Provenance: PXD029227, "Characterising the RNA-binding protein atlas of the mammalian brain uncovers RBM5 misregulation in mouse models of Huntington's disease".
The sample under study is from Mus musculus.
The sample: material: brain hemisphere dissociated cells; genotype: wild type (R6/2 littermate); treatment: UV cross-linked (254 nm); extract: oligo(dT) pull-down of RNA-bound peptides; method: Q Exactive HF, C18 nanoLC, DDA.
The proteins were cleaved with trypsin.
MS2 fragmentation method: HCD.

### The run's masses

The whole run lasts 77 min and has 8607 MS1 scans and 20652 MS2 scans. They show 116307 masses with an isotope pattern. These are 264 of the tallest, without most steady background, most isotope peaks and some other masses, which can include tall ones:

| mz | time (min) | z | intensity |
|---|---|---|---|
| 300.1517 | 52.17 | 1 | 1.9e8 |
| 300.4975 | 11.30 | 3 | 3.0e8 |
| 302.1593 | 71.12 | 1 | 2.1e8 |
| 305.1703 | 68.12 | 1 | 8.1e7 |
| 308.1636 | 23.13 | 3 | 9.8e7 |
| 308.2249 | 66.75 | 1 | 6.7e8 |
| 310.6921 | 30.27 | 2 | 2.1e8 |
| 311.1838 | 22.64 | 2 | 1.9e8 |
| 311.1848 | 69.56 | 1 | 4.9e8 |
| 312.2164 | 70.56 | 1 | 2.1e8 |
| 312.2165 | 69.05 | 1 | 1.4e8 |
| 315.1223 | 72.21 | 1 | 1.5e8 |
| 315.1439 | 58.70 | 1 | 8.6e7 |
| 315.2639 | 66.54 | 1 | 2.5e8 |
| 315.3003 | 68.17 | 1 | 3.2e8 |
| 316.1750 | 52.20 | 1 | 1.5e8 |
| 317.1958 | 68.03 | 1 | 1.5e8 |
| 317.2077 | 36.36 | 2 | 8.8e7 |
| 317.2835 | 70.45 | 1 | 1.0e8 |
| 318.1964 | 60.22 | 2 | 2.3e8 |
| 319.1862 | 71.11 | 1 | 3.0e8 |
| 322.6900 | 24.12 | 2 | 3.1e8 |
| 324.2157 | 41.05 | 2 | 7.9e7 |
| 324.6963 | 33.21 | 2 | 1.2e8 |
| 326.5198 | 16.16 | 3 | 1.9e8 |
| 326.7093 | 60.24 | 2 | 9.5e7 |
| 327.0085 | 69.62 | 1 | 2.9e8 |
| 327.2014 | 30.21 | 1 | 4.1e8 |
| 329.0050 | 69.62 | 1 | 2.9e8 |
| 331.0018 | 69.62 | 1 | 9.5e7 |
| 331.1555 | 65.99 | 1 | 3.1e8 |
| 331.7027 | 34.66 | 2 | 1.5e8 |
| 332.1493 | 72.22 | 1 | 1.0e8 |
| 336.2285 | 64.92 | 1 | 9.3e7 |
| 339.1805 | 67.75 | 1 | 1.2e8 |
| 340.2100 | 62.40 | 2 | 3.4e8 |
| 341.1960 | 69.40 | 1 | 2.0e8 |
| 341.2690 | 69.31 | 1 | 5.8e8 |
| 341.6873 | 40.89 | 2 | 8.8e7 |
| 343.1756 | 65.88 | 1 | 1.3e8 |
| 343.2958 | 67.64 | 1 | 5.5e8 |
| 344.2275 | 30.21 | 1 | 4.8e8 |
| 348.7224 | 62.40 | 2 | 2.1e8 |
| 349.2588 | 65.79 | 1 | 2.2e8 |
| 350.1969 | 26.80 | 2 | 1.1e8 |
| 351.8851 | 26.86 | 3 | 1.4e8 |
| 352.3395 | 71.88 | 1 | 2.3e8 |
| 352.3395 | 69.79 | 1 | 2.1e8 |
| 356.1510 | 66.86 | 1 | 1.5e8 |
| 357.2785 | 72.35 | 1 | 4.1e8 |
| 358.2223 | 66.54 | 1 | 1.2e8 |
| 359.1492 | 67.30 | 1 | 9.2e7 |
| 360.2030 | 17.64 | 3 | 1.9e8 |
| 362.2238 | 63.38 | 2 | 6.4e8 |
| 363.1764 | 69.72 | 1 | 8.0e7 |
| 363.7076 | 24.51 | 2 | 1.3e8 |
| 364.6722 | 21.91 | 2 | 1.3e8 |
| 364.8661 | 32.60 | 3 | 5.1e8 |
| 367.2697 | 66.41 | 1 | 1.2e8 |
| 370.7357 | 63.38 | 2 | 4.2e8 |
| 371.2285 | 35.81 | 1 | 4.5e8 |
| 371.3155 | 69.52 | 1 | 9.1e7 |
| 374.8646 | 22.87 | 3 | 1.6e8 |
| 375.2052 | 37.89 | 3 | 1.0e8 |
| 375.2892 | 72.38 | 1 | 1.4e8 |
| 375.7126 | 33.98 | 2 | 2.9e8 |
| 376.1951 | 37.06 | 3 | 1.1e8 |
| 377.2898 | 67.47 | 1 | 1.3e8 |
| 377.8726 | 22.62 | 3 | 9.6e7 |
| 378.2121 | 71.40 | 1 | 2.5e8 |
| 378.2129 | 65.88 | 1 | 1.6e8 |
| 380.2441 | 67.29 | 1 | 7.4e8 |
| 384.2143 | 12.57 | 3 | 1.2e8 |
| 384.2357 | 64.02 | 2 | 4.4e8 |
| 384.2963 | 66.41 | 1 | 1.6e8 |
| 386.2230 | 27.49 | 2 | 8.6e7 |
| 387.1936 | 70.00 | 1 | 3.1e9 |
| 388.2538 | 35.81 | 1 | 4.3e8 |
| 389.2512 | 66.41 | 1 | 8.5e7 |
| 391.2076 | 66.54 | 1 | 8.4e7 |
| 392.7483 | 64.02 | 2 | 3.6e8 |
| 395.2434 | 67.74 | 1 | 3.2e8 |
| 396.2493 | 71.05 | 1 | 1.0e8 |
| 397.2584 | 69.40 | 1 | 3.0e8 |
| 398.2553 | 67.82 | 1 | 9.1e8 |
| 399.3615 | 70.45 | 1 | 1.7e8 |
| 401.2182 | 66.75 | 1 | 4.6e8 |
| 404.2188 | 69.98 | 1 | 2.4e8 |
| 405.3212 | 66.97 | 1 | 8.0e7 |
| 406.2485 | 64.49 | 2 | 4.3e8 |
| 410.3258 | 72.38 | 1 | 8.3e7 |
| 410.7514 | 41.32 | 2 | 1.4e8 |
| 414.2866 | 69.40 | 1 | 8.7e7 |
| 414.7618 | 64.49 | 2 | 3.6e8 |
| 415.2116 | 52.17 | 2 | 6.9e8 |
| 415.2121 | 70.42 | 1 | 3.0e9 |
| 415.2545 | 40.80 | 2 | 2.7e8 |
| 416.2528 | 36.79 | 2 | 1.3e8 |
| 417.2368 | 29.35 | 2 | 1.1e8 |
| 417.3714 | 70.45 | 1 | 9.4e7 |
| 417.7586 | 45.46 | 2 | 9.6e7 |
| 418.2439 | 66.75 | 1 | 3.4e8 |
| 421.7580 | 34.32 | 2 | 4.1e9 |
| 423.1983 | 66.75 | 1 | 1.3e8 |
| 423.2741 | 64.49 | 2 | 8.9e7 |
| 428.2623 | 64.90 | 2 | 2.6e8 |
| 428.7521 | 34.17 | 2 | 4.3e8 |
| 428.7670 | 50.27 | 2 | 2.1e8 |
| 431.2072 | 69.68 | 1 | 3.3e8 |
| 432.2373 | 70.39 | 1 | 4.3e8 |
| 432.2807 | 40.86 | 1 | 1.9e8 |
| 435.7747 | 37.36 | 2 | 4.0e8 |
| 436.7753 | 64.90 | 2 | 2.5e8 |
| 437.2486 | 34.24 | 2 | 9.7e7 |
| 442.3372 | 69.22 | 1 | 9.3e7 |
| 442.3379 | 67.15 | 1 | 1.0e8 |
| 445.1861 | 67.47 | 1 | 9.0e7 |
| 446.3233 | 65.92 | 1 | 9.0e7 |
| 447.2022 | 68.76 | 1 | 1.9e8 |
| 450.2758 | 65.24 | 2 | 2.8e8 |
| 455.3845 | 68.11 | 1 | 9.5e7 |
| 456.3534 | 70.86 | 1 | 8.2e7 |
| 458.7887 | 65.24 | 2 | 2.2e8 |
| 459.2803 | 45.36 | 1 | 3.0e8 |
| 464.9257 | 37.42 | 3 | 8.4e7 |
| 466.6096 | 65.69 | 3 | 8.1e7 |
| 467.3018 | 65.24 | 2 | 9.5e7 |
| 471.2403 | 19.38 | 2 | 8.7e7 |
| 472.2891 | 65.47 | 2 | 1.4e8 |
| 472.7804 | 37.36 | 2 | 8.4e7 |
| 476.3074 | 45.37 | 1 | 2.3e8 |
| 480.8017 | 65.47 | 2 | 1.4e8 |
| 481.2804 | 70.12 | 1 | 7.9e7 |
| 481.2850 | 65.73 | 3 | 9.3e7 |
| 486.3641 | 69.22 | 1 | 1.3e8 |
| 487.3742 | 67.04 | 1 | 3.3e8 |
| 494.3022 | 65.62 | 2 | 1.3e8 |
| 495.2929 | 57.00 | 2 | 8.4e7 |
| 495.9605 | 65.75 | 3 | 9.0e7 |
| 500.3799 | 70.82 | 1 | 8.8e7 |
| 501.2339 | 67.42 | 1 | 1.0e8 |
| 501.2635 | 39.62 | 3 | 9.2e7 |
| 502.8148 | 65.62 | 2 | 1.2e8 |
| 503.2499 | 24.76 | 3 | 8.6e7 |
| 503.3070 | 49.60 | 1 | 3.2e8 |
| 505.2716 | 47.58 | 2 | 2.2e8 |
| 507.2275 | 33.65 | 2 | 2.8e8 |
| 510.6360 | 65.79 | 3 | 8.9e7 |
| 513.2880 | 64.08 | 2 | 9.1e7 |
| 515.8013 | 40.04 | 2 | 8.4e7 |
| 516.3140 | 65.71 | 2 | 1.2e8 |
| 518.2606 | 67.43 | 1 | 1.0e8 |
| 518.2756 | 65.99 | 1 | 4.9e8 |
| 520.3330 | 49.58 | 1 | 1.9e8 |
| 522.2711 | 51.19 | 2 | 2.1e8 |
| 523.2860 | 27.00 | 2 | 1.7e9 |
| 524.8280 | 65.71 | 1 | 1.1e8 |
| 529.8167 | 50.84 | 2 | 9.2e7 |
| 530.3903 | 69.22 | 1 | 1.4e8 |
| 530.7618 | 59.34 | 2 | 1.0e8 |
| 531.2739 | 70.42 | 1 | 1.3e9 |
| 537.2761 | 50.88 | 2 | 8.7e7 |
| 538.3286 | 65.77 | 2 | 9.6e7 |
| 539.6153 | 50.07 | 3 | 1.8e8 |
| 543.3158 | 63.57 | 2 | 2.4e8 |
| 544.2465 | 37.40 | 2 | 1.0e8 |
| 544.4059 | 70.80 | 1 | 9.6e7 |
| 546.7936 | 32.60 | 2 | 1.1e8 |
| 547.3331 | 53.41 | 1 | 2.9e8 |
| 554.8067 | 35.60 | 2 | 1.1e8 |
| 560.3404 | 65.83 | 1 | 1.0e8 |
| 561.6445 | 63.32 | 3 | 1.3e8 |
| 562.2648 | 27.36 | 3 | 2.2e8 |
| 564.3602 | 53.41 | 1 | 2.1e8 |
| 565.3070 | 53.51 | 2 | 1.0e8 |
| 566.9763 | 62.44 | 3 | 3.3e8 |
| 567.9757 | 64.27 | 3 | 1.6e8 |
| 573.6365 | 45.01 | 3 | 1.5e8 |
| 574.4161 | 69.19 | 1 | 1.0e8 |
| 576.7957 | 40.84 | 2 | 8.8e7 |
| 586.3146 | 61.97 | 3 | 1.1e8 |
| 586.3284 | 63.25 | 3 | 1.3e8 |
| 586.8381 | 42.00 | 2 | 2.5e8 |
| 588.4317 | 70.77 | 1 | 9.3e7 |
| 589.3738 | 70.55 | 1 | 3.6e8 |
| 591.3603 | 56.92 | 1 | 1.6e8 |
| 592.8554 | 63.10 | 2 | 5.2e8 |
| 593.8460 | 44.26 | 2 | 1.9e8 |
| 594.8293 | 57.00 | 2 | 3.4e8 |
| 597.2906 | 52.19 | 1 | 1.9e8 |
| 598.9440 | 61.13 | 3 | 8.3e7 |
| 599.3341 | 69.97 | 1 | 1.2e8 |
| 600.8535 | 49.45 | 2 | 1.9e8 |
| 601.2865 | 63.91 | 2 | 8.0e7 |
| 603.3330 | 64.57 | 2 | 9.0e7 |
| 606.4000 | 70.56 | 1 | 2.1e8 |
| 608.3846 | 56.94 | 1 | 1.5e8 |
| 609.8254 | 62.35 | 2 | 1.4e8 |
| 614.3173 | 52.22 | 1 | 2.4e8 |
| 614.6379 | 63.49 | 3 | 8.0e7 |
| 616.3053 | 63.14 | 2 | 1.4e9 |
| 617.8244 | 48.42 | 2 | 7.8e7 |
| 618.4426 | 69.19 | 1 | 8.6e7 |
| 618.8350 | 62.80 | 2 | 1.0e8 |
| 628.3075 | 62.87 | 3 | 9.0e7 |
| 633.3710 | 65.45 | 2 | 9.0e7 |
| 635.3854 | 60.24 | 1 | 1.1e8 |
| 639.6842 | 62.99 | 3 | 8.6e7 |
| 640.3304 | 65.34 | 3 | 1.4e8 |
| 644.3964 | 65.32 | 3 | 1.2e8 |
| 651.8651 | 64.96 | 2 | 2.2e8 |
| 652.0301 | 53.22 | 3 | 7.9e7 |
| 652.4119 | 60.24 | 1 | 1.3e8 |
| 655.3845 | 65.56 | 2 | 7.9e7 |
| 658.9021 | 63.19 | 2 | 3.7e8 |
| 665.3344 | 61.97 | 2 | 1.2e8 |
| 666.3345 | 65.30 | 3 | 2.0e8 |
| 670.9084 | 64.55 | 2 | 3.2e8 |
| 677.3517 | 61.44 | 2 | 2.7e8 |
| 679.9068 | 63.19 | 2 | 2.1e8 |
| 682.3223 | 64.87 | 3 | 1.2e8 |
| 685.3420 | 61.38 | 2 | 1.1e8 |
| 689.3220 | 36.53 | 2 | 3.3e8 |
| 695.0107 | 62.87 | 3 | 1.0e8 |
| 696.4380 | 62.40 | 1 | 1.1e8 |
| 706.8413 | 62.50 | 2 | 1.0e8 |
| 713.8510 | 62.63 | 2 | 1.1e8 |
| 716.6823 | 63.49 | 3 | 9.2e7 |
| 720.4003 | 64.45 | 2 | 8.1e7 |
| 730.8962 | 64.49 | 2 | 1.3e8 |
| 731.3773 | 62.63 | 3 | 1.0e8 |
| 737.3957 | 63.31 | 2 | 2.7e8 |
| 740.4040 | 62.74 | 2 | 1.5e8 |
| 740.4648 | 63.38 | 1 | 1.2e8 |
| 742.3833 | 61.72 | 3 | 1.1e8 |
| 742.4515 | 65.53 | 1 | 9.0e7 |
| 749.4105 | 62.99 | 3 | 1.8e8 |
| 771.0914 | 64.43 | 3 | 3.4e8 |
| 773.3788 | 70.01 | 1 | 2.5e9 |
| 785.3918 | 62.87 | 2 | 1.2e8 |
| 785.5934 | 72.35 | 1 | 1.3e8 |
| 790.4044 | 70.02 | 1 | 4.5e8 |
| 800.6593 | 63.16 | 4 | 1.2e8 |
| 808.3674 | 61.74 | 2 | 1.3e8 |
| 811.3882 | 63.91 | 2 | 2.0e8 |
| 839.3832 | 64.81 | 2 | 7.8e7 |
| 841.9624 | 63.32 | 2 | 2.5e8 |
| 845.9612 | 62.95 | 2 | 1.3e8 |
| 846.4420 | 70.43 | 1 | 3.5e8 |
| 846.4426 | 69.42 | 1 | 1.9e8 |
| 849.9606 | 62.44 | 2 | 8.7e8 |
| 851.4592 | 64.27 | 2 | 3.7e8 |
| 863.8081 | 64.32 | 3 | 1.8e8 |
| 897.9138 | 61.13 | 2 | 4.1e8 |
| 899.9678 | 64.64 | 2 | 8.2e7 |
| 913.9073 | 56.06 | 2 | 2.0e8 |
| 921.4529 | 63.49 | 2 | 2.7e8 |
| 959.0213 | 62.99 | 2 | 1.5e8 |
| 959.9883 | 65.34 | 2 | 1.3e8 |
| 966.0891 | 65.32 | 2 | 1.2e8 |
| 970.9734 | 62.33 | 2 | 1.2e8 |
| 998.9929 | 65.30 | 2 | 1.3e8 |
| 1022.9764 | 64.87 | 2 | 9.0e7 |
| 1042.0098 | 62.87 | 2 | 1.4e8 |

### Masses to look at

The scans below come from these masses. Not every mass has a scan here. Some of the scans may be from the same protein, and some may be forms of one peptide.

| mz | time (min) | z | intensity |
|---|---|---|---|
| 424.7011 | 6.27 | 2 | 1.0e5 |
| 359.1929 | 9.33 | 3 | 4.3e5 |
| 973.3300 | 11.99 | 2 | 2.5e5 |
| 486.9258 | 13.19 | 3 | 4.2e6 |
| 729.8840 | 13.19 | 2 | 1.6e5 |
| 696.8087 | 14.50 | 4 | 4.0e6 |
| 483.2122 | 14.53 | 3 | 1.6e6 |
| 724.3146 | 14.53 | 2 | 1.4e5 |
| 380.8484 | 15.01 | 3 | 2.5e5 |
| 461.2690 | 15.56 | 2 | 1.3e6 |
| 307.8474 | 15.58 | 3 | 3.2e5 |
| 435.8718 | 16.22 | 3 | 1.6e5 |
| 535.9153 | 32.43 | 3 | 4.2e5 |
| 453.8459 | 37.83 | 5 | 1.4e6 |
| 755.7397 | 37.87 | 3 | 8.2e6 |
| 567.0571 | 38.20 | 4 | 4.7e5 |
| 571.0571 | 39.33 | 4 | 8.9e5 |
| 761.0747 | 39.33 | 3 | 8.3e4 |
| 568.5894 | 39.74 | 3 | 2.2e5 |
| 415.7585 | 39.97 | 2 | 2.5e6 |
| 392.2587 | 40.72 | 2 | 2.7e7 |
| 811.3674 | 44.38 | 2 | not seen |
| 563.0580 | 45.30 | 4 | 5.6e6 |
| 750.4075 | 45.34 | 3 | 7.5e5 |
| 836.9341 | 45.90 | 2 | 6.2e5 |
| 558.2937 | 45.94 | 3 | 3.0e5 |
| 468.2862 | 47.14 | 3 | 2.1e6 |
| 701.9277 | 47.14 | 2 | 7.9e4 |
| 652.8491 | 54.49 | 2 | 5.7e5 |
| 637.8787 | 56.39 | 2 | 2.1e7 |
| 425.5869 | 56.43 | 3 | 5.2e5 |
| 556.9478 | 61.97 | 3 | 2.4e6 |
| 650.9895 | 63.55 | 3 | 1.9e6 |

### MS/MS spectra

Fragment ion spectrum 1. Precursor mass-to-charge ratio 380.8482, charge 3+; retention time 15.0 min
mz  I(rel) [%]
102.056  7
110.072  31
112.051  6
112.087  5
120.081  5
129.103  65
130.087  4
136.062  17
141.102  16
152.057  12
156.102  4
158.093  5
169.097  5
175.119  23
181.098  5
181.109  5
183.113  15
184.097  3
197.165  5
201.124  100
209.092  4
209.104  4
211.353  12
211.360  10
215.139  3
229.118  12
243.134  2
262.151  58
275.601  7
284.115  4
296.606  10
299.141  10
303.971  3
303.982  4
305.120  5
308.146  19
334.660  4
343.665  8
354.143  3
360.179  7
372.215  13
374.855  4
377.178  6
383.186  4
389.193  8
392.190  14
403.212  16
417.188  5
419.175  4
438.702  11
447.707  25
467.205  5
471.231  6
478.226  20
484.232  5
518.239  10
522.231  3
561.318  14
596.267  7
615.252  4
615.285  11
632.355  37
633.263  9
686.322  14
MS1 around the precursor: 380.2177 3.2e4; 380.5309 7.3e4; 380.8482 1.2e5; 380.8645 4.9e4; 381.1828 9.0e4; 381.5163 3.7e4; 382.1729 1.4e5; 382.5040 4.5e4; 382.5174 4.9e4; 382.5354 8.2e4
Best match: DLEPAHTDSR
Reliability: 99%
Matched peaks:
102.056 → imm E
110.072 → imm H
112.087 → imm R-NH3
141.102 → int(PA-CO)
158.093 → y1-NH3+
169.097 → int(PA)
175.119 → y1+
181.109 → int(AH-CO)
201.124 → a2+
209.104 → int(AH)
215.139 → int(LE-CO)
229.118 → b2+
243.134 → int(LE)
262.151 → y2+
299.141 → y5-H2O++
308.146 → y5++
334.660 → y6-H2O++
343.665 → y6++
354.143 → int(HTD)
377.178 → y3+
383.186 → y7-H2O++
392.190 → y7++
447.707 → y8-H2O++
478.226 → y4+
522.231 → int(PAHTD)
615.285 → y5+
686.322 → y6+

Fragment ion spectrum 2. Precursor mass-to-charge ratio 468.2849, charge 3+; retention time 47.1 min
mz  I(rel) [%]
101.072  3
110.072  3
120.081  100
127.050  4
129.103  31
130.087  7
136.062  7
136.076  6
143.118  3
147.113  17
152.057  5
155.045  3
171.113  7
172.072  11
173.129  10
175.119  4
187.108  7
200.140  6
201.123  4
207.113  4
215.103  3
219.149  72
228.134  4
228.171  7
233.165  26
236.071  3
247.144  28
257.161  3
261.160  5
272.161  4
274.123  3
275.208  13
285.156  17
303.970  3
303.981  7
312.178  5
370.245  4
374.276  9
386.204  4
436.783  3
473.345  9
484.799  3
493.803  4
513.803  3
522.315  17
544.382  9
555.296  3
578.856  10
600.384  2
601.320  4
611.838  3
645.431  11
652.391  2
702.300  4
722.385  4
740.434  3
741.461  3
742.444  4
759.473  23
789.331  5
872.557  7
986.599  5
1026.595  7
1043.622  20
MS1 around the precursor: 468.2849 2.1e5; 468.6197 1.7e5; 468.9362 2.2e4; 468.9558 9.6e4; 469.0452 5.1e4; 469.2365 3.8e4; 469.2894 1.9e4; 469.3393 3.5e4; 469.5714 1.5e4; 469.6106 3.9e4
Best match: VFIGNLNTAVVKK
Reliability: 99%
Matched peaks:
120.081 → imm F
129.103 → y1-H2O+
130.087 → y1-NH3+
143.118 → int(IG-CO)
147.113 → y1+
171.113 → int(IG)
172.072 → int(GN)
200.140 → int(NL-CO)
219.149 → a2+
228.134 → int(NL)
228.171 → int(VK)
233.165 → int(FI-CO)
247.144 → b2+
261.160 → int(FI)
272.161 → int(TAV)
275.208 → y2+
285.156 → int(IGN)
374.276 → y3+
386.204 → int(NTAV)
436.783 → y8++
473.345 → y4+
484.799 → y9-H2O++
493.803 → y9++
513.803 → y10-NH3++
522.315 → y10++
544.382 → y5+
578.856 → y11++
645.431 → y6+
652.391 → y12++
741.461 → y7-H2O+
742.444 → y7-NH3+
759.473 → y7+
872.557 → y8+
986.599 → y9+
1026.595 → y10-NH3+
1043.622 → y10+

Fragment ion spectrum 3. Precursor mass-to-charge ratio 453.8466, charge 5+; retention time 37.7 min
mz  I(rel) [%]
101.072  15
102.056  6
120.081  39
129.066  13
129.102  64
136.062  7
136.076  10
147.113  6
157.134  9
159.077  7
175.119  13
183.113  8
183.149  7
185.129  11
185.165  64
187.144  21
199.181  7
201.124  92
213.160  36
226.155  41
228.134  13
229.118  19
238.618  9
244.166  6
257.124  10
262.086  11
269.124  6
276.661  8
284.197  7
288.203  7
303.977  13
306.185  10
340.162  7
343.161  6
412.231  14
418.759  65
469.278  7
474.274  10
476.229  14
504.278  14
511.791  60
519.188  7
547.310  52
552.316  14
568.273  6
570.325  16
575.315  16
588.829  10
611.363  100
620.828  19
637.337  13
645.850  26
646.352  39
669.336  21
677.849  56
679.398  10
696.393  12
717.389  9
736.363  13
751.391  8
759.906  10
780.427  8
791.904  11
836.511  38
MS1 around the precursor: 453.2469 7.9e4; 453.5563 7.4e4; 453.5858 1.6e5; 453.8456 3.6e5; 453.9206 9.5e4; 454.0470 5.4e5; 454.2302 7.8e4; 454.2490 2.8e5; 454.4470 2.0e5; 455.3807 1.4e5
Best match: VLAGQTLDINM(+15.99)AGEPKPNRPK
Reliability: 99%
Matched peaks:
101.072 → imm Q
102.056 → imm E
129.066 → int(AG)
129.102 → y1-H2O+
147.113 → y1+
157.134 → int(LA-CO)
185.129 → int(LA)
185.165 → a2+
201.124 → int(LD-CO)
213.160 → b2+
226.155 → y2-H2O+
228.134 → int(IN)
229.118 → int(LD)
244.166 → y2+
257.124 → int(AGQ)
262.086 → int(NM(+15.99))
284.197 → b3+
306.185 → y5++
343.161 → int(DIN)
418.759 → y7++
469.278 → b5+
474.274 → y8-H2O++
511.791 → y9++
547.310 → y10++
552.316 → b6-H2O+
570.325 → b6+
588.829 → y11-CH4SO++
611.363 → y5+
620.828 → y11++
645.850 → y12-CH4SO++
646.352 → y12-CH4SO++ iso1
669.336 → y12-NH3++
677.849 → y12++
759.906 → y14-CH4SO++
780.427 → b8-H2O+
791.904 → y14++
836.511 → y7+

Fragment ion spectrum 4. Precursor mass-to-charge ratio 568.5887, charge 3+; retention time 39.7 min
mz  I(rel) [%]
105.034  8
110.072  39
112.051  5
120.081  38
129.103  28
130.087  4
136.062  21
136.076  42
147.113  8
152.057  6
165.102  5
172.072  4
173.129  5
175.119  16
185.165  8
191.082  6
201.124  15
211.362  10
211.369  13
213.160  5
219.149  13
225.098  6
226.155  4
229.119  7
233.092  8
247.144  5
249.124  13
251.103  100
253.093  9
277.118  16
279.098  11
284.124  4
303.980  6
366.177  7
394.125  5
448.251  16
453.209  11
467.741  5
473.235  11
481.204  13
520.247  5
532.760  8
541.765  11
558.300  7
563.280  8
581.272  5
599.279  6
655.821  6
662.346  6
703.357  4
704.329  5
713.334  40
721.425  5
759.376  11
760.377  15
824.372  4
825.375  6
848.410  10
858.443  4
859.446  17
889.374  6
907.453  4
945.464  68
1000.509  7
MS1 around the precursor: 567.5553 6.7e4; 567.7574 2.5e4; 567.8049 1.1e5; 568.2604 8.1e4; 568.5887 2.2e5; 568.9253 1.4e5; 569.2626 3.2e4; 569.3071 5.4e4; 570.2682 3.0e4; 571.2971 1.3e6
Best match: DYDLDHPGEVDSVSR
Reliability: 99%
Matched peaks:
110.072 → imm H
136.076 → imm Y
175.119 → y1+
201.124 → int(DL-CO)
225.098 → int(DH-CO)
229.119 → int(DL)
251.103 → a2+
253.093 → int(DH)
279.098 → b2+
284.124 → int(PGE)
366.177 → int(LDH)
394.125 → b3+
448.251 → y4+
473.235 → y9++
481.204 → int(DLDH)
532.760 → y10-H2O++
541.765 → y10++
563.280 → y5+
599.279 → y11++
655.821 → y12++
662.346 → y6+
704.329 → y13-H2O++
713.334 → y13++
848.410 → y8+
945.464 → y9+

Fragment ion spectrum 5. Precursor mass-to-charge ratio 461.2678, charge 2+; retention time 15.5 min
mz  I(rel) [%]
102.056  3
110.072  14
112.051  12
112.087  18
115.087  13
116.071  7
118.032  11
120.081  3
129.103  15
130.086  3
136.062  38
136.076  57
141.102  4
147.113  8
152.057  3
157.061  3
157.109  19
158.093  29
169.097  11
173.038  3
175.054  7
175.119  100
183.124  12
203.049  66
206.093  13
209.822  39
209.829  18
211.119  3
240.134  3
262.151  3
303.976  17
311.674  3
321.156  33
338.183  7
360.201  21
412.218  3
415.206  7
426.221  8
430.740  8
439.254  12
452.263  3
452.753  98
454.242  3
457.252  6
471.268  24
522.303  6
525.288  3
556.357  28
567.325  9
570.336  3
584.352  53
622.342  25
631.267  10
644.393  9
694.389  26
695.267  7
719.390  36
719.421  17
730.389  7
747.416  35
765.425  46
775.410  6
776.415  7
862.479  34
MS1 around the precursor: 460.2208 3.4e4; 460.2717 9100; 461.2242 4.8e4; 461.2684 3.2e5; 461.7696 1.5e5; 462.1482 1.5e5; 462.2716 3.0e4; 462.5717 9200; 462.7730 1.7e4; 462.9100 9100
Best match: RAATAIYR
Reliability: 99%
Matched peaks:
112.087 → imm R-NH3
136.076 → imm Y
157.109 → y1-H2O+
158.093 → y1-NH3+
175.119 → y1+
211.119 → b2-NH3+
321.156 → y2-NH3+
338.183 → y2+
452.263 → p-H2O++
452.753 → p-NH3++
454.242 → b5-NH3+
471.268 → b5+
522.303 → y4+
556.357 → a6+
567.325 → b6-NH3+
584.352 → b6+
694.389 → y6+
719.421 → a7+
730.389 → b7-NH3+
747.416 → b7+
765.425 → y7+

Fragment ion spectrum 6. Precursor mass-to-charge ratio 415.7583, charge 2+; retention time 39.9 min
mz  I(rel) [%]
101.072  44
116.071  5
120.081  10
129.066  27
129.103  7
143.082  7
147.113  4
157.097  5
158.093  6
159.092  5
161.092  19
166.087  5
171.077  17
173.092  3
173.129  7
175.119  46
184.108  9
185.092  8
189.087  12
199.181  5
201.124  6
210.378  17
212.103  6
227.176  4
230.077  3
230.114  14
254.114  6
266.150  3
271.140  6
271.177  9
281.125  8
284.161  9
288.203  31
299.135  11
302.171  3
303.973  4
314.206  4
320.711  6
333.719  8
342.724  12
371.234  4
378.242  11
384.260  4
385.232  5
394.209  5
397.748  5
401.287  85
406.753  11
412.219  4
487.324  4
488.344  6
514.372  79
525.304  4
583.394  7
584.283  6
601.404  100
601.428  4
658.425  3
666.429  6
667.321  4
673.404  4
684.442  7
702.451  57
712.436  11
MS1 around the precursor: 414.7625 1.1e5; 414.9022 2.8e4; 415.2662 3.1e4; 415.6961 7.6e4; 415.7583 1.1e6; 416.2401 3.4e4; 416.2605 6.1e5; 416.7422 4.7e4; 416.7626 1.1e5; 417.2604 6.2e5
Best match: AGTSLILR
Reliability: 98%
Matched peaks:
101.072 → a2+
129.066 → b2+
158.093 → y1-NH3+
161.092 → int(TS-CO)
171.077 → int(TS-H2O)
173.129 → int(SL-CO)
175.119 → y1+
189.087 → int(TS)
199.181 → int(LI-CO)
201.124 → int(SL)
212.103 → b3-H2O+
227.176 → int(LI)
230.114 → b3+
271.177 → y2-NH3+
284.161 → int(TSL-H2O)
288.203 → y2+
299.135 → b4-H2O+
302.171 → int(TSL)
314.206 → int(SLI)
342.724 → y6-H2O++
371.234 → y7-H2O++
384.260 → y3-NH3+
401.287 → y3+
406.753 → p-H2O++
412.219 → b5-H2O+
514.372 → y4+
525.304 → b6-H2O+
583.394 → y5-H2O+
601.404 → y5+
684.442 → y6-H2O+
702.451 → y6+

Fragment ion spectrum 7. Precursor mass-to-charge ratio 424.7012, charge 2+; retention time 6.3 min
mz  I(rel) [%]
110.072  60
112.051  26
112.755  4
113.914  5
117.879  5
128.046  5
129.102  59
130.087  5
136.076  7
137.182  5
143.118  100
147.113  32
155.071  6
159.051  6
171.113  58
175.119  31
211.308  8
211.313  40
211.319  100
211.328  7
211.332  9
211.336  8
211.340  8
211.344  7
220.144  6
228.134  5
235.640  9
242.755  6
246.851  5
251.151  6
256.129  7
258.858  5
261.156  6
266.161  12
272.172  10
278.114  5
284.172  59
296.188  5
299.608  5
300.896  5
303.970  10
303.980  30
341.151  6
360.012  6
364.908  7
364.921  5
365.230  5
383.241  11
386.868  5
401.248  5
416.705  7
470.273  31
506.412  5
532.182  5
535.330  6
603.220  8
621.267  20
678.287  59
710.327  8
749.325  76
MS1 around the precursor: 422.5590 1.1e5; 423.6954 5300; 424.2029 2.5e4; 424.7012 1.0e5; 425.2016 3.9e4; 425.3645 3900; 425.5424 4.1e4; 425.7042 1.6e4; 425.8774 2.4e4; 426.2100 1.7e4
Best match: VAGC(+47.98)SVHK
Reliability: 90%
Matched peaks:
110.072 → imm H
129.102 → y1-H2O+
130.087 → y1-NH3+
143.118 → a2+
147.113 → y1+
171.113 → b2+
228.134 → b3+
235.640 → y4++
266.161 → y2-H2O+
284.172 → y2+
365.230 → y3-H2O+
383.241 → y3+
470.273 → y4+
621.267 → y5+
678.287 → y6+
749.325 → y7+

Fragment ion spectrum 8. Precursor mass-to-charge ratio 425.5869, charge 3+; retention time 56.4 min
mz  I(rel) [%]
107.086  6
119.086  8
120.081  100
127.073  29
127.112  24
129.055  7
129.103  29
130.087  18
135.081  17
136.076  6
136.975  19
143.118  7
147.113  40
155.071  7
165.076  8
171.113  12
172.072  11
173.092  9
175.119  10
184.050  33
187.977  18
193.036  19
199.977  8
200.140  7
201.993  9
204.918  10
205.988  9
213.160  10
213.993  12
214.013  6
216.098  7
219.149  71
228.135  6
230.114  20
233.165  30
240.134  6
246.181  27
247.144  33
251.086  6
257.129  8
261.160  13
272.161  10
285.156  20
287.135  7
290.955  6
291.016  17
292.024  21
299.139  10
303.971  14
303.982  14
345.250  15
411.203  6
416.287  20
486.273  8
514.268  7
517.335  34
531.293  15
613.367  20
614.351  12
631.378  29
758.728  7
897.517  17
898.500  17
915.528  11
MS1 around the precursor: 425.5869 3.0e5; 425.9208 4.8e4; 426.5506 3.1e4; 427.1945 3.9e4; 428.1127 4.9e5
Compared with scan 2, this peptide measures about 128.09 Da lighter. Shared peaks include scan 2's b2+ and y1+. Shifted by that mass: scan 2's y3+ to 246.181 (y2+ here), y4+ to 345.250 (y3+ here), y5+ to 416.287 (y4+ here), y6+ to 517.335 (y5+ here), y7+ to 631.378 (y6+ here).
Best match: VFIGNLNTAVVK
Reliability: 99%
Matched peaks:
120.081 → imm F
129.103 → y1-H2O+
130.087 → y1-NH3+
143.118 → int(IG-CO)
147.113 → y1+
171.113 → int(IG)
172.072 → int(GN)
173.092 → int(TA)
200.140 → int(NL-CO)
216.098 → int(NT)
219.149 → a2+
228.135 → int(NL)
233.165 → int(FI-CO)
246.181 → y2+
247.144 → b2+
261.160 → int(FI)
272.161 → int(TAV)
285.156 → int(IGN)
287.135 → int(NTA)
345.250 → y3+
416.287 → y4+
514.268 → b5-NH3+
517.335 → y5+
531.293 → b5+
613.367 → y6-H2O+
614.351 → y6-NH3+
631.378 → y6+
897.517 → y9-H2O+
898.500 → y9-NH3+
915.528 → y9+

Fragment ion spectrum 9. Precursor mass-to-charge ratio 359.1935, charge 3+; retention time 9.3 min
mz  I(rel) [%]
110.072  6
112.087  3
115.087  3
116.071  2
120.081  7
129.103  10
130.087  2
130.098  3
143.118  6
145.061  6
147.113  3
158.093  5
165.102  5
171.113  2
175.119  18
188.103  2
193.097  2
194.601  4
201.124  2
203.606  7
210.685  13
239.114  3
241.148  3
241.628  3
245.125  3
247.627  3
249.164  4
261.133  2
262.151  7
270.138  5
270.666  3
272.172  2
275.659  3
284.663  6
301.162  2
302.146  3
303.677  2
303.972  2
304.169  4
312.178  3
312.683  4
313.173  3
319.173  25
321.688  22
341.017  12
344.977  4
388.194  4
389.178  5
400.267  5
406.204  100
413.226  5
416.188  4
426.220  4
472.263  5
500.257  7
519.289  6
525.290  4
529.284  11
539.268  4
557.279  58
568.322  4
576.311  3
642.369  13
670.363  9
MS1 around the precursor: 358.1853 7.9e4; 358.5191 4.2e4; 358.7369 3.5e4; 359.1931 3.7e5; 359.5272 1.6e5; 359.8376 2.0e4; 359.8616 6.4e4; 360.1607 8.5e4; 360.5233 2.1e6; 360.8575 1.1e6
Best match: VTPAMGIQMK
Reliability: 80%
Matched peaks:
129.103 → y1-H2O+
130.087 → y1-NH3+
143.118 → int(GI-CO)
147.113 → y1+
171.113 → int(GI)
201.124 → b2+
203.606 → y3++
389.178 → y3-NH3+
406.204 → y3+
472.263 → a5+
500.257 → b5+
519.289 → y4+
529.284 → a6+
539.268 → b6-H2O+
557.279 → b6+
576.311 → y5+
642.369 → a7+
670.363 → b7+

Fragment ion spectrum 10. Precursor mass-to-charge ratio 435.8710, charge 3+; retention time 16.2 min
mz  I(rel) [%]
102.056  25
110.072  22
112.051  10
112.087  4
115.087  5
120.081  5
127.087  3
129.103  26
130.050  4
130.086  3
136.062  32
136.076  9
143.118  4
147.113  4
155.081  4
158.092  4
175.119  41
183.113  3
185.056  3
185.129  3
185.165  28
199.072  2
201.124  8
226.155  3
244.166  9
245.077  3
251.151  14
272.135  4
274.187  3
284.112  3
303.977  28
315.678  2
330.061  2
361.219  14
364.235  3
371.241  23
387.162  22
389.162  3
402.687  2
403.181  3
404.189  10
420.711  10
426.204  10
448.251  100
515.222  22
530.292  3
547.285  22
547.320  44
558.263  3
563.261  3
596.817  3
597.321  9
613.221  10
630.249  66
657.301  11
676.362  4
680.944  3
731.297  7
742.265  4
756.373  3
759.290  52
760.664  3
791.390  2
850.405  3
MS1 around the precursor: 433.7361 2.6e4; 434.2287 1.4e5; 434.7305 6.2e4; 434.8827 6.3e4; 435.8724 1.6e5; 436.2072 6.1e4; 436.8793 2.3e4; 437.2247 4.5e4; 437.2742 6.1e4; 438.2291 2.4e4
Best match: RDDQDEVSSVR
Reliability: 90%
Matched peaks:
102.056 → imm E
112.087 → imm R-NH3
158.092 → y1-NH3+
175.119 → y1+
245.077 → int(DE)
272.135 → b2+
274.187 → y2+
361.219 → y3+
387.162 → b3+
403.181 → int(EVSS)
448.251 → y4+
515.222 → b4+
530.292 → y5-NH3+
547.320 → y5+
613.221 → b5-NH3+
630.249 → b5+
676.362 → y6+
731.297 → a6+
742.265 → b6-NH3+
759.290 → b6+
791.390 → y7+

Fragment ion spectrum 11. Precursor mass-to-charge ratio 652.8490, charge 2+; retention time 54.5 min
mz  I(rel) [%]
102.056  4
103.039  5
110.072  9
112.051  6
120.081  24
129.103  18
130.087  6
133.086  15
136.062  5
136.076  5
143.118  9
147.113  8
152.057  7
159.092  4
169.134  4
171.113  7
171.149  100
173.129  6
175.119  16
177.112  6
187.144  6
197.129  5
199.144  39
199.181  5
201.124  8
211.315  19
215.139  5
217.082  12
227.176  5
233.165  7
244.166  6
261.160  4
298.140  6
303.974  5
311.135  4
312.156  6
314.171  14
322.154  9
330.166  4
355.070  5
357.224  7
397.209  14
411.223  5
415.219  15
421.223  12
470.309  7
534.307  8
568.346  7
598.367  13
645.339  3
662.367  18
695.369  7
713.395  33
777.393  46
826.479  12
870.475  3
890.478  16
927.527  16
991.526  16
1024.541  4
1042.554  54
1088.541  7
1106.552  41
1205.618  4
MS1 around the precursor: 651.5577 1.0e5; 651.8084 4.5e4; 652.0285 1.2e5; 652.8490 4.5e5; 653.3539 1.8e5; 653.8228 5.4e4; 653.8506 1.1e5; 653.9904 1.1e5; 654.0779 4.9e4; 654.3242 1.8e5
Best match: VVDTIDQLVM(+15.99)R
Reliability: 99%
Matched peaks:
171.149 → a2+
175.119 → y1+
187.144 → int(TI-CO)
197.129 → int(TI-H2O)
199.144 → b2+
215.139 → int(TI)
217.082 → int(DT)
312.156 → int(DTI-H2O)
314.171 → b3+
322.154 → y2+
330.166 → int(DTI)
357.224 → y3-CH4SO+
397.209 → b4-H2O+
415.219 → b4+
421.223 → y3+
470.309 → y4-CH4SO+
534.307 → y4+
598.367 → y5-CH4SO+
645.339 → y5-NH3+
662.367 → y5+
713.395 → y6-CH4SO+
777.393 → y6+
826.479 → y7-CH4SO+
890.478 → y7+
927.527 → y8-CH4SO+
991.526 → y8+
1042.554 → y9-CH4SO+
1088.541 → y9-H2O+
1106.552 → y9+
1205.618 → y10+

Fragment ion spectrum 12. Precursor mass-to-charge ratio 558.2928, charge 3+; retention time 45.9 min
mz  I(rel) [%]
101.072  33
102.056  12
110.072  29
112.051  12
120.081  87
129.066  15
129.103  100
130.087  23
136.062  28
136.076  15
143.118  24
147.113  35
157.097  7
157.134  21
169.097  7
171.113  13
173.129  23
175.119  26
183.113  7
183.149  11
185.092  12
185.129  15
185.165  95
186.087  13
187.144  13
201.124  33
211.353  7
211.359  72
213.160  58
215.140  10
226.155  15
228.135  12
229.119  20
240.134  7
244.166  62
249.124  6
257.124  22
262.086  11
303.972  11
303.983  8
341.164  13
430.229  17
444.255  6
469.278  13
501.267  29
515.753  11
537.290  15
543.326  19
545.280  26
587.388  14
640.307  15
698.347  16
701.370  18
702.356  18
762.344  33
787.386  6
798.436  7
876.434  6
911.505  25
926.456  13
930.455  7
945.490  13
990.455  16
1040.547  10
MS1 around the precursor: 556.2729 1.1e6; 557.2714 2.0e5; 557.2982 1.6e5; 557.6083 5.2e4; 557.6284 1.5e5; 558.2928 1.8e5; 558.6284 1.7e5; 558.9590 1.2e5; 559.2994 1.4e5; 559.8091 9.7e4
Compared with scan 3, this peptide measures about 592.34 Da lighter. The peaks in common include that scan's b2+, b5+, y1+ and y2+.
Best match: VLAGQTLDINM(+15.99)AGEPK
Reliability: 99%
Matched peaks:
101.072 → imm Q
102.056 → imm E
129.103 → y1-H2O+
130.087 → y1-NH3+
147.113 → y1+
185.165 → a2+
213.160 → b2+
226.155 → y2-H2O+
244.166 → y2+
257.124 → int(AGQ)
430.229 → y4+
469.278 → b5+
501.267 → y5+
698.347 → y7-CH4SO+
762.344 → y7+
798.436 → b8+
926.456 → y9-CH4SO+
990.455 → y9+

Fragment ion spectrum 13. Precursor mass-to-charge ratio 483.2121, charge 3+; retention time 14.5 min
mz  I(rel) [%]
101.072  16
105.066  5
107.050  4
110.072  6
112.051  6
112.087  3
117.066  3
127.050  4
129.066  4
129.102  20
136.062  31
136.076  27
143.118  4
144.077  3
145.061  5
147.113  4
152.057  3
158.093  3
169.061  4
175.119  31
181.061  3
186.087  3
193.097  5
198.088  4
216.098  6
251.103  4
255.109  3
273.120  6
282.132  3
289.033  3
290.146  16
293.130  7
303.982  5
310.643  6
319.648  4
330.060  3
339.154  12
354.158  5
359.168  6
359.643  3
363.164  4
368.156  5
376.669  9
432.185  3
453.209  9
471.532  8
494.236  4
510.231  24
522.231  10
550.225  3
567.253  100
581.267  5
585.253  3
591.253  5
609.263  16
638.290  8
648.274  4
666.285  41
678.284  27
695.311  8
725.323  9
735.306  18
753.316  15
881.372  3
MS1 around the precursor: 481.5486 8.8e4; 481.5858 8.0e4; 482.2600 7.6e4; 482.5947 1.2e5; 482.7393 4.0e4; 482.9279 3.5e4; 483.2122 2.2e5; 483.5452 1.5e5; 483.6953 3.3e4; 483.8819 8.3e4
Best match: SRDYSGSQGGYDR
Reliability: 99%
Matched peaks:
101.072 → imm Q
112.087 → imm R-NH3
117.066 → int(SG-CO)
127.050 → int(SG-H2O)
136.076 → imm Y
145.061 → int(SG)
158.093 → y1-NH3+
175.119 → y1+
186.087 → int(QG)
198.088 → int(SQ-H2O)
216.098 → int(SQ)
251.103 → int(YS)
273.120 → y2-NH3+
290.146 → y2+
339.154 → y6-H2O++
359.168 → b3+
368.156 → b7-H2O++
432.185 → b8-H2O++
453.209 → y3+
494.236 → a4+
510.231 → y4+
522.231 → b4+
550.225 → y5-NH3+
567.253 → y5+
581.267 → a5+
591.253 → b5-H2O+
609.263 → b5+
638.290 → a6+
648.274 → b6-H2O+
666.285 → b6+
678.284 → y6-NH3+
695.311 → y6+
725.323 → a7+
735.306 → b7-H2O+
753.316 → b7+
881.372 → b8+

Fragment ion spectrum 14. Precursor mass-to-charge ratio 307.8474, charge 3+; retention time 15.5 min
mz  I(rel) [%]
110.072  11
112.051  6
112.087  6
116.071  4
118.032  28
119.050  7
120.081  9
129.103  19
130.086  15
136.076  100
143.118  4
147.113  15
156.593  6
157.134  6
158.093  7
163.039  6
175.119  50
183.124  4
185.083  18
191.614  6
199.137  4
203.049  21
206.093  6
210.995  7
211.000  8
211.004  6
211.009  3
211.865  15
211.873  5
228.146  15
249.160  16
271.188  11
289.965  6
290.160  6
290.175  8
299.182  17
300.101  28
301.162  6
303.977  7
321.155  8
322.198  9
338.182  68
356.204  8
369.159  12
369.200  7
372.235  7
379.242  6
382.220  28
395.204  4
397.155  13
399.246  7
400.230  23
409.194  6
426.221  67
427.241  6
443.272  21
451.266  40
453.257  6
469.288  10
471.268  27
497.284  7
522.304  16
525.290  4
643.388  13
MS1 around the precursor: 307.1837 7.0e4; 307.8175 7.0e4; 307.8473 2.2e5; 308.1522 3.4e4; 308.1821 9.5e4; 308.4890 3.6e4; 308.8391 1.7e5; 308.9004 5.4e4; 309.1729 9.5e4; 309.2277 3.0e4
Same neutral mass as scan 5, in a different charge state and at about the same time. Recurring here: scan 5's b5+, y1+, y2+ and y4+.
Best match: RAATAIYR
Reliability: 99%
Matched peaks:
112.087 → imm R-NH3
136.076 → imm Y
158.093 → y1-NH3+
175.119 → y1+
191.614 → b4-H2O++
228.146 → b2+
271.188 → a3+
299.182 → b3+
321.155 → y2-NH3+
338.182 → y2+
372.235 → a4+
382.220 → b4-H2O+
400.230 → b4+
443.272 → a5+
451.266 → y3+
453.257 → b5-H2O+
471.268 → b5+
522.304 → y4+

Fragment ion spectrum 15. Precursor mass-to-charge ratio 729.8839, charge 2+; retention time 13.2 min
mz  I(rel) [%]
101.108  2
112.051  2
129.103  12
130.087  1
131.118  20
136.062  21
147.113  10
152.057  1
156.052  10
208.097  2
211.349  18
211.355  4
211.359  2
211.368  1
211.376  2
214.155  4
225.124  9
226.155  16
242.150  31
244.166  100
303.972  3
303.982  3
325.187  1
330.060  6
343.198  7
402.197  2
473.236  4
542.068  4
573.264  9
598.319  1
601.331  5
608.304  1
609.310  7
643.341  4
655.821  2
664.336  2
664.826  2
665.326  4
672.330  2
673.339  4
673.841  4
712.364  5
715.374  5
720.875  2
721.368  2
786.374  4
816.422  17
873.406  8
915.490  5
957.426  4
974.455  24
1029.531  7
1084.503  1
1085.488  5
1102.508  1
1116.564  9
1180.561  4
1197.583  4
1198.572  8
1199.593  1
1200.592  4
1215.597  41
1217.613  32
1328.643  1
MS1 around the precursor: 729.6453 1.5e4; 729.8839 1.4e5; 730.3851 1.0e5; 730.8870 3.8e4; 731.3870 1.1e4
Best match: IQTSNVTNKNDPK
Reliability: 99%
Matched peaks:
101.108 → imm K
129.103 → y1-H2O+
130.087 → y1-NH3+
147.113 → y1+
214.155 → a2+
225.124 → b2-NH3+
226.155 → y2-H2O+
242.150 → b2+
244.166 → y2+
325.187 → b3-H2O+
343.198 → b3+
402.197 → int(TSNV)
473.236 → y4+
601.331 → y5+
608.304 → b11++
609.310 → y11++
643.341 → b6+
664.336 → y12-H2O++
664.826 → y12-NH3++
673.339 → y12++
673.841 → y12++ iso1
715.374 → y6+
720.875 → p-H2O++
721.368 → p-NH3++
816.422 → y7+
915.490 → y8+
1029.531 → y9+
1116.564 → y10+
1197.583 → b11-H2O+
1198.572 → b11-NH3+
1199.593 → y11-H2O+
1200.592 → y11-NH3+
1215.597 → b11+
1217.613 → y11+
1328.643 → y12-NH3+

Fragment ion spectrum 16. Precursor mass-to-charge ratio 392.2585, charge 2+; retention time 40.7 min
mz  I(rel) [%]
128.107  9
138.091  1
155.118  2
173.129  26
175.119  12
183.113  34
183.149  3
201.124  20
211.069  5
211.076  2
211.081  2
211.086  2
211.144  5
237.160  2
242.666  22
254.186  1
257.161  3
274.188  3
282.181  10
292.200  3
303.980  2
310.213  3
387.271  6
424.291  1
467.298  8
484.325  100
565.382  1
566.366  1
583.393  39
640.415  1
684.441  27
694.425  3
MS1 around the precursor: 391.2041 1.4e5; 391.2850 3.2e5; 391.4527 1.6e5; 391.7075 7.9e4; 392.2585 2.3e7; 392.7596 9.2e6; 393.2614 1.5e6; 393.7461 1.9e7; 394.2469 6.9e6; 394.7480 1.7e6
Best match: VTVPLVR
Reliability: 99%
Matched peaks:
173.129 → a2+
175.119 → y1+
183.113 → b2-H2O+
183.149 → int(PL-CO)
201.124 → b2+
211.144 → int(PL)
242.666 → y4++
257.161 → y2-NH3+
274.188 → y2+
282.181 → b3-H2O+
292.200 → y5++
310.213 → int(VPL)
387.271 → y3+
467.298 → y4-NH3+
484.325 → y4+
566.366 → y5-NH3+
583.393 → y5+
684.441 → y6+

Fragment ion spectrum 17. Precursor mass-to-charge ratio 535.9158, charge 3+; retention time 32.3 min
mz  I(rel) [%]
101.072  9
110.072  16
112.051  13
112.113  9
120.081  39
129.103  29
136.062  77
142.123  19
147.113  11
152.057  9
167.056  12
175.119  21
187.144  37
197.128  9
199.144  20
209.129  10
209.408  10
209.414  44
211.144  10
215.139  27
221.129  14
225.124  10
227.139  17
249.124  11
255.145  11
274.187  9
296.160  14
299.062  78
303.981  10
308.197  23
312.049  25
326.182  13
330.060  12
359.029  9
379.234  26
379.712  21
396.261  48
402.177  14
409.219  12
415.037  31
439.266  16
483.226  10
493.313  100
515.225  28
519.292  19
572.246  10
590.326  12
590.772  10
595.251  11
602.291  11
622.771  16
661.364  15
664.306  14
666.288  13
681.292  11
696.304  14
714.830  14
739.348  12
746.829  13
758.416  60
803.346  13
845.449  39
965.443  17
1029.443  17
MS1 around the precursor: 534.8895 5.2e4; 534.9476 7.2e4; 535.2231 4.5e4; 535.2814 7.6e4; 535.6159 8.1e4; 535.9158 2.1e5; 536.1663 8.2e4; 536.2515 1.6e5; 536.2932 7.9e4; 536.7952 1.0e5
Best match: ITFTNPEHASDAM(+15.99)R
Reliability: 99%
Matched peaks:
110.072 → imm H
120.081 → imm F
175.119 → y1+
187.144 → a2+
197.128 → b2-H2O+
215.139 → b2+
402.177 → y7++
483.226 → y9-CH4SO++
515.225 → y9++
572.246 → y10++
590.772 → y11-CH4SO++
595.251 → y5+
602.291 → y6-CH4SO+
622.771 → y11++
664.306 → y12-CH4SO++
666.288 → y6+
696.304 → y12++
714.830 → y13-CH4SO++
739.348 → y7-CH4SO+
746.829 → y13++
803.346 → y7+
965.443 → y9-CH4SO+
1029.443 → y9+

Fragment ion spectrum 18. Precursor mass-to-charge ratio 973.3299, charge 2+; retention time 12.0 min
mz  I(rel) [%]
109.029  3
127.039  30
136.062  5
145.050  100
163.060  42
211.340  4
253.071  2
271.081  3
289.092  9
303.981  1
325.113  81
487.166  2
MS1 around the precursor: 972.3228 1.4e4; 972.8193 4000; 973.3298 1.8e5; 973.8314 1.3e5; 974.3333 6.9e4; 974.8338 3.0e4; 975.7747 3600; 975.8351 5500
Best match: unassigned

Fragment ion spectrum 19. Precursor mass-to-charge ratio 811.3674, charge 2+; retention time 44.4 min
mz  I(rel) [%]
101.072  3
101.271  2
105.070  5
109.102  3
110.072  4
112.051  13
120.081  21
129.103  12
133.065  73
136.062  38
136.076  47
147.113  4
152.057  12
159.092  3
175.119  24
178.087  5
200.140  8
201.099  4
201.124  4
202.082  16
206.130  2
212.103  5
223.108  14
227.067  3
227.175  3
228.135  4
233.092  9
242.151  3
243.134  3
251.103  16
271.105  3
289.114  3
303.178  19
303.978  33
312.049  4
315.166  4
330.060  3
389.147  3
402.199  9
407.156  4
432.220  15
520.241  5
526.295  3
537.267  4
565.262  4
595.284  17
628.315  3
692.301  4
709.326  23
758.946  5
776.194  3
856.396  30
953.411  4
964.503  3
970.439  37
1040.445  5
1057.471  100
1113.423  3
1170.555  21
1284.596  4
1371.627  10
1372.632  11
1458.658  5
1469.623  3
Best match: YSSNLSNFNYEQR
Reliability: 99%
Matched peaks:
101.072 → imm Q
120.081 → imm F
136.076 → imm Y
175.119 → y1+
200.140 → int(NL-CO)
201.124 → int(LS)
202.082 → int(SN)
223.108 → a2+
228.135 → int(NL)
233.092 → b2-H2O+
251.103 → b2+
271.105 → int(SSN-H2O)
289.114 → int(SSN)
303.178 → y2+
315.166 → int(SNL)
389.147 → int(NYE-H2O)
402.199 → int(SSNL)
407.156 → int(NYE)
432.220 → y3+
537.267 → a5+
565.262 → b5+
595.284 → y4+
692.301 → y5-NH3+
709.326 → y5+
856.396 → y6+
953.411 → y7-NH3+
970.439 → y7+
1040.445 → y8-NH3+
1057.471 → y8+
1170.555 → y9+
1284.596 → y10+
1371.627 → y11+
1372.632 → y11+ iso1
1458.658 → y12+

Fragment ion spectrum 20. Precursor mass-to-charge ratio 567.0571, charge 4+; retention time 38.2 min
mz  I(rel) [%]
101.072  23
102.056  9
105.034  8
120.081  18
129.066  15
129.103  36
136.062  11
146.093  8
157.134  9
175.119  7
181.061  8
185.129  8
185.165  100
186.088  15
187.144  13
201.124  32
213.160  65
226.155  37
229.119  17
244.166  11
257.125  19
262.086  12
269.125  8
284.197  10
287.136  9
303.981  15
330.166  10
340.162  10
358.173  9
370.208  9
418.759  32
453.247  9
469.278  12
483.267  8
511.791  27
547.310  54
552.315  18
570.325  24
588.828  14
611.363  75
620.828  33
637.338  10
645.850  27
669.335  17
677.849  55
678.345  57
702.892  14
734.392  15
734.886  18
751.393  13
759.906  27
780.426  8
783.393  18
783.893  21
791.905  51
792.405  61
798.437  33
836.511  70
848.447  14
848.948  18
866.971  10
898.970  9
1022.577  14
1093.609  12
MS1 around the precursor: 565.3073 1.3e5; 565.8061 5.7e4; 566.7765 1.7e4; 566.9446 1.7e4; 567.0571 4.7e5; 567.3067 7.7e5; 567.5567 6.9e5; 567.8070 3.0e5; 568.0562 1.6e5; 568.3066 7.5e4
Same neutral mass as scan 3, in a different charge state and at about the same time. The peaks in common include scan 3's y5+, y7+, y7++, y9++, y10++, y11++, y12++ and y14++.
Best match: VLAGQTLDINM(+15.99)AGEPKPNRPK
Reliability: 99%
Matched peaks:
101.072 → imm Q
102.056 → imm E
129.066 → int(AG)
129.103 → y1-H2O+
157.134 → int(LA-CO)
185.129 → int(LA)
185.165 → a2+
186.088 → int(GQ)
201.124 → int(LD-CO)
213.160 → b2+
226.155 → y2-H2O+
229.119 → int(LD)
244.166 → y2+
257.125 → int(AGQ)
262.086 → int(NM(+15.99))
269.125 → int(GQT-H2O)
284.197 → b3+
287.136 → int(GQT)
330.166 → int(TLD)
358.173 → int(AGQT)
370.208 → int(LAGQ)
418.759 → y7++
469.278 → b5+
511.791 → y9++
547.310 → y10++
552.315 → b6-H2O+
570.325 → b6+
588.828 → y11-CH4SO++
611.363 → y5+
620.828 → y11++
645.850 → y12-CH4SO++
669.335 → y12-NH3++
677.849 → y12++
678.345 → y12++ iso1
734.392 → y13++
759.906 → y14-CH4SO++
780.426 → b8-H2O+
783.393 → y14-NH3++
783.893 → y14-NH3++ iso1
791.905 → y14++
792.405 → y14++ iso1
798.437 → b8+
836.511 → y7+
848.447 → y15++
848.948 → y15++ iso1
866.971 → y16-CH4SO++
898.970 → y16++
1022.577 → y9+
1093.609 → y10+

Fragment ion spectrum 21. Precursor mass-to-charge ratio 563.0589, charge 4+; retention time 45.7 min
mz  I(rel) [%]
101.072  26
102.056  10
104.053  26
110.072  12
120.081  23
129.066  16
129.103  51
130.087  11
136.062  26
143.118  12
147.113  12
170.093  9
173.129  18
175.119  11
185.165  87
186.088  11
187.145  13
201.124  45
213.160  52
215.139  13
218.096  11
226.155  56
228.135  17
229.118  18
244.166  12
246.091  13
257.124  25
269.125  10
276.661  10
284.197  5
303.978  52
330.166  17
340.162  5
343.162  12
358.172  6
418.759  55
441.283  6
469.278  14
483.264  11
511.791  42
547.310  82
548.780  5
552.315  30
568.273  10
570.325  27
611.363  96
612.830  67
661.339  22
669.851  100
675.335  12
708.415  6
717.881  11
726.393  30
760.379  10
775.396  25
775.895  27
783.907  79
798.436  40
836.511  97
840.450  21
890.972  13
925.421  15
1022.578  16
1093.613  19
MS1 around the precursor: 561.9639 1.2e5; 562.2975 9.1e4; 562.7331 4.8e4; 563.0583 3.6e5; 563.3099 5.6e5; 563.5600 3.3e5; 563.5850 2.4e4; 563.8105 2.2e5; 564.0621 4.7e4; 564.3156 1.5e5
Relative to scan 3, this peptide measures about 15.99 Da lighter. The peaks in common include that scan's b6+, y1+, y2+, y5+, y7+, y7++, y9++ and y10++. Moved by the same mass, divided by the ion's charge: scan 3's y11++ to 612.830, y12++ to 669.851, y14++ to 783.907.
Best match: VLAGQTLDINMAGEPKPNRPK
Reliability: 99%
Matched peaks:
101.072 → imm Q
102.056 → imm E
104.053 → imm M
129.066 → int(AG)
129.103 → y1-H2O+
130.087 → y1-NH3+
147.113 → y1+
185.165 → a2+
186.088 → int(GQ)
187.145 → int(TL-CO)
201.124 → int(LD-CO)
213.160 → b2+
215.139 → int(TL)
218.096 → int(NM-CO)
226.155 → y2-H2O+
228.135 → int(IN)
229.118 → int(LD)
244.166 → y2+
246.091 → int(NM)
257.124 → int(AGQ)
284.197 → b3+
330.166 → int(TLD)
343.162 → int(DIN)
358.172 → int(AGQT)
418.759 → y7++
441.283 → a5+
469.278 → b5+
511.791 → y9++
547.310 → y10++
552.315 → b6-H2O+
570.325 → b6+
611.363 → y5+
612.830 → y11++
661.339 → y12-NH3++
669.851 → y12++
717.881 → y13-NH3++
726.393 → y13++
775.396 → y14-NH3++
775.895 → y14-NH3++ iso1
783.907 → y14++
798.436 → b8+
836.511 → y7+
840.450 → y15++
890.972 → y16++
1022.578 → y9+
1093.613 → y10+

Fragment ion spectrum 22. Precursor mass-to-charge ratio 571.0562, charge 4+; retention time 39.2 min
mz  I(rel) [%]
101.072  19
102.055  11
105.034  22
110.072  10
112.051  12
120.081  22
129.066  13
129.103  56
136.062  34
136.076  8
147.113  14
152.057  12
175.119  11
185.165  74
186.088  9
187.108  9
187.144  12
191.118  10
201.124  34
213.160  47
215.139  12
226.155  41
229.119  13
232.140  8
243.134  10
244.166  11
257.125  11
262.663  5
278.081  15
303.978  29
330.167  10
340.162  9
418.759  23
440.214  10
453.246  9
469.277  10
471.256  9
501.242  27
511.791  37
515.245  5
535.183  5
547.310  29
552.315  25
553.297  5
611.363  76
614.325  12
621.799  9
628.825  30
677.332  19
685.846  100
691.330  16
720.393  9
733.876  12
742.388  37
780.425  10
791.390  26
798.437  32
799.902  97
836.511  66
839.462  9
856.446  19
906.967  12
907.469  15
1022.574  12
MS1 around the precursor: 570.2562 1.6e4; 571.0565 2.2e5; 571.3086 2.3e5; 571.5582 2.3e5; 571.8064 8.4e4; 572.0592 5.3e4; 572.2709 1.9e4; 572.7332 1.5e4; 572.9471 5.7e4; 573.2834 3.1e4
Against scan 21, the neutral mass is about 31.99 Da heavier. Shared peaks include scan 21's y1+, y2+, y5+, y7+, y7++, y9+, y9++ and y10++. Moved by the same mass, divided by the ion's charge: scan 21's y11++ to 628.825, y12++ to 685.846, y13++ to 742.388, y14++ to 799.902, y15++ to 856.446.
Best match: VLAGQTLDINM(+31.99)AGEPKPNRPK
Reliability: 90%
Matched peaks:
101.072 → imm Q
102.055 → imm E
129.066 → int(AG)
129.103 → y1-H2O+
147.113 → y1+
185.165 → a2+
186.088 → int(GQ)
187.144 → int(TL-CO)
201.124 → int(LD-CO)
213.160 → b2+
215.139 → int(TL)
226.155 → y2-H2O+
229.119 → int(LD)
244.166 → y2+
257.125 → int(AGQ)
278.081 → int(NM(+31.99))
330.167 → int(TLD)
418.759 → y7++
469.277 → b5+
511.791 → y9++
547.310 → y10++
552.315 → b6-H2O+
553.297 → b6-NH3+
611.363 → y5+
628.825 → y11++
677.332 → y12-NH3++
685.846 → y12++
733.876 → y13-NH3++
742.388 → y13++
780.425 → b8-H2O+
791.390 → y14-NH3++
798.437 → b8+
799.902 → y14++
836.511 → y7+
856.446 → y15++
906.967 → y16++
907.469 → y16++ iso1
1022.574 → y9+

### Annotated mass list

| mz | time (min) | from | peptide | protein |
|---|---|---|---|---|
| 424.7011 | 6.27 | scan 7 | VAGC(+47.98)SVHK | Raly |
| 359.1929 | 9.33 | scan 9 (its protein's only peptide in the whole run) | VTPAMGIQMK (uncertain) | Piwil1, if the peptide is right (rests on one peptide) |
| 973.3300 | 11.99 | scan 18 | no label | - |
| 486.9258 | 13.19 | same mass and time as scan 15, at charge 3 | IQTSNVTNKNDPK | Raly |
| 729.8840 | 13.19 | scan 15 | IQTSNVTNKNDPK | Raly |
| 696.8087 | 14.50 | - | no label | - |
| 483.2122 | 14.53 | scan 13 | SRDYSGSQGGYDR | Rbm3 |
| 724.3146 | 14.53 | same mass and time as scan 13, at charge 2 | SRDYSGSQGGYDR | Rbm3 |
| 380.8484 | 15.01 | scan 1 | DLEPAHTDSR | Sugp2 |
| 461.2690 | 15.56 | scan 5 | RAATAIYR | a variant or close relative of Raly |
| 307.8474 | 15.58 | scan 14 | RAATAIYR | a variant or close relative of Raly |
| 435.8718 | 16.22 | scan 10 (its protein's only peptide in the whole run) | RDDQDEVSSVR | Larp1b (rests on one peptide) |
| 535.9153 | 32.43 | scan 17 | ITFTNPEHASDAM(+15.99)R | Rbm3 |
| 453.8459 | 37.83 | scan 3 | VLAGQTLDINM(+15.99)AGEPKPNRPK | Raly |
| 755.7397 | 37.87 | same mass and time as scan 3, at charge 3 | VLAGQTLDINM(+15.99)AGEPKPNRPK | Raly |
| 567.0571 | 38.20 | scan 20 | VLAGQTLDINM(+15.99)AGEPKPNRPK | Raly |
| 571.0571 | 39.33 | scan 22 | VLAGQTLDINM(+31.99)AGEPKPNRPK | Raly |
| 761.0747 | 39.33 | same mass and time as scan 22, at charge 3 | VLAGQTLDINM(+31.99)AGEPKPNRPK | Raly |
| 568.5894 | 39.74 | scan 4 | DYDLDHPGEVDSVSR | Sugp2 |
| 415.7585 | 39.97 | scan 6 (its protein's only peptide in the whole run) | AGTSLILR | Uncharacterized protein (Q3V432) (rests on one peptide) |
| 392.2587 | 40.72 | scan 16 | VTVPLVR | Raly |
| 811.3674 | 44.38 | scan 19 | YSSNLSNFNYEQR | a variant or close relative of Api5 |
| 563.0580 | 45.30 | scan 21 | VLAGQTLDINMAGEPKPNRPK | Raly |
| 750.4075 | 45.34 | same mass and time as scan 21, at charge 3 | VLAGQTLDINMAGEPKPNRPK | Raly |
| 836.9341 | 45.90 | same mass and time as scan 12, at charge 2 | VLAGQTLDINM(+15.99)AGEPK | Raly |
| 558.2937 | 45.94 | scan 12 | VLAGQTLDINM(+15.99)AGEPK | Raly |
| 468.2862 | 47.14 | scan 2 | VFIGNLNTAVVKK | Raly |
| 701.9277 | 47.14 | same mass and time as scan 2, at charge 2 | VFIGNLNTAVVKK | Raly |
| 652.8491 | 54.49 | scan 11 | VVDTIDQLVM(+15.99)R | Sugp2 |
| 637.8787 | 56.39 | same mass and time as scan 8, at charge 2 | VFIGNLNTAVVK | Raly |
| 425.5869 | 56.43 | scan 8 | VFIGNLNTAVVK | Raly |
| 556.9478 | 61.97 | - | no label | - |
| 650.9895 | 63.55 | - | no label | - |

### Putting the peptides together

- Scans 1, 4 and 11: 3 peptides of SURP and G-patch domain-containing protein 2 (Sugp2, Q8CH09). These scans cover residues 107-116, 181-195 and 569-579 of its 1067 residues.
- Scans 2, 3, 5, 7, 8, 12, 14, 15, 16, 20, 21 and 22: 8 peptides of RNA-binding protein Raly (Raly, Q64012) or of its close relatives.
- Scans 13 and 17: 2 peptides of RNA-binding protein 3 (Rbm3, O89086). These scans cover residues 52-65 and 129-141 of its 153 residues.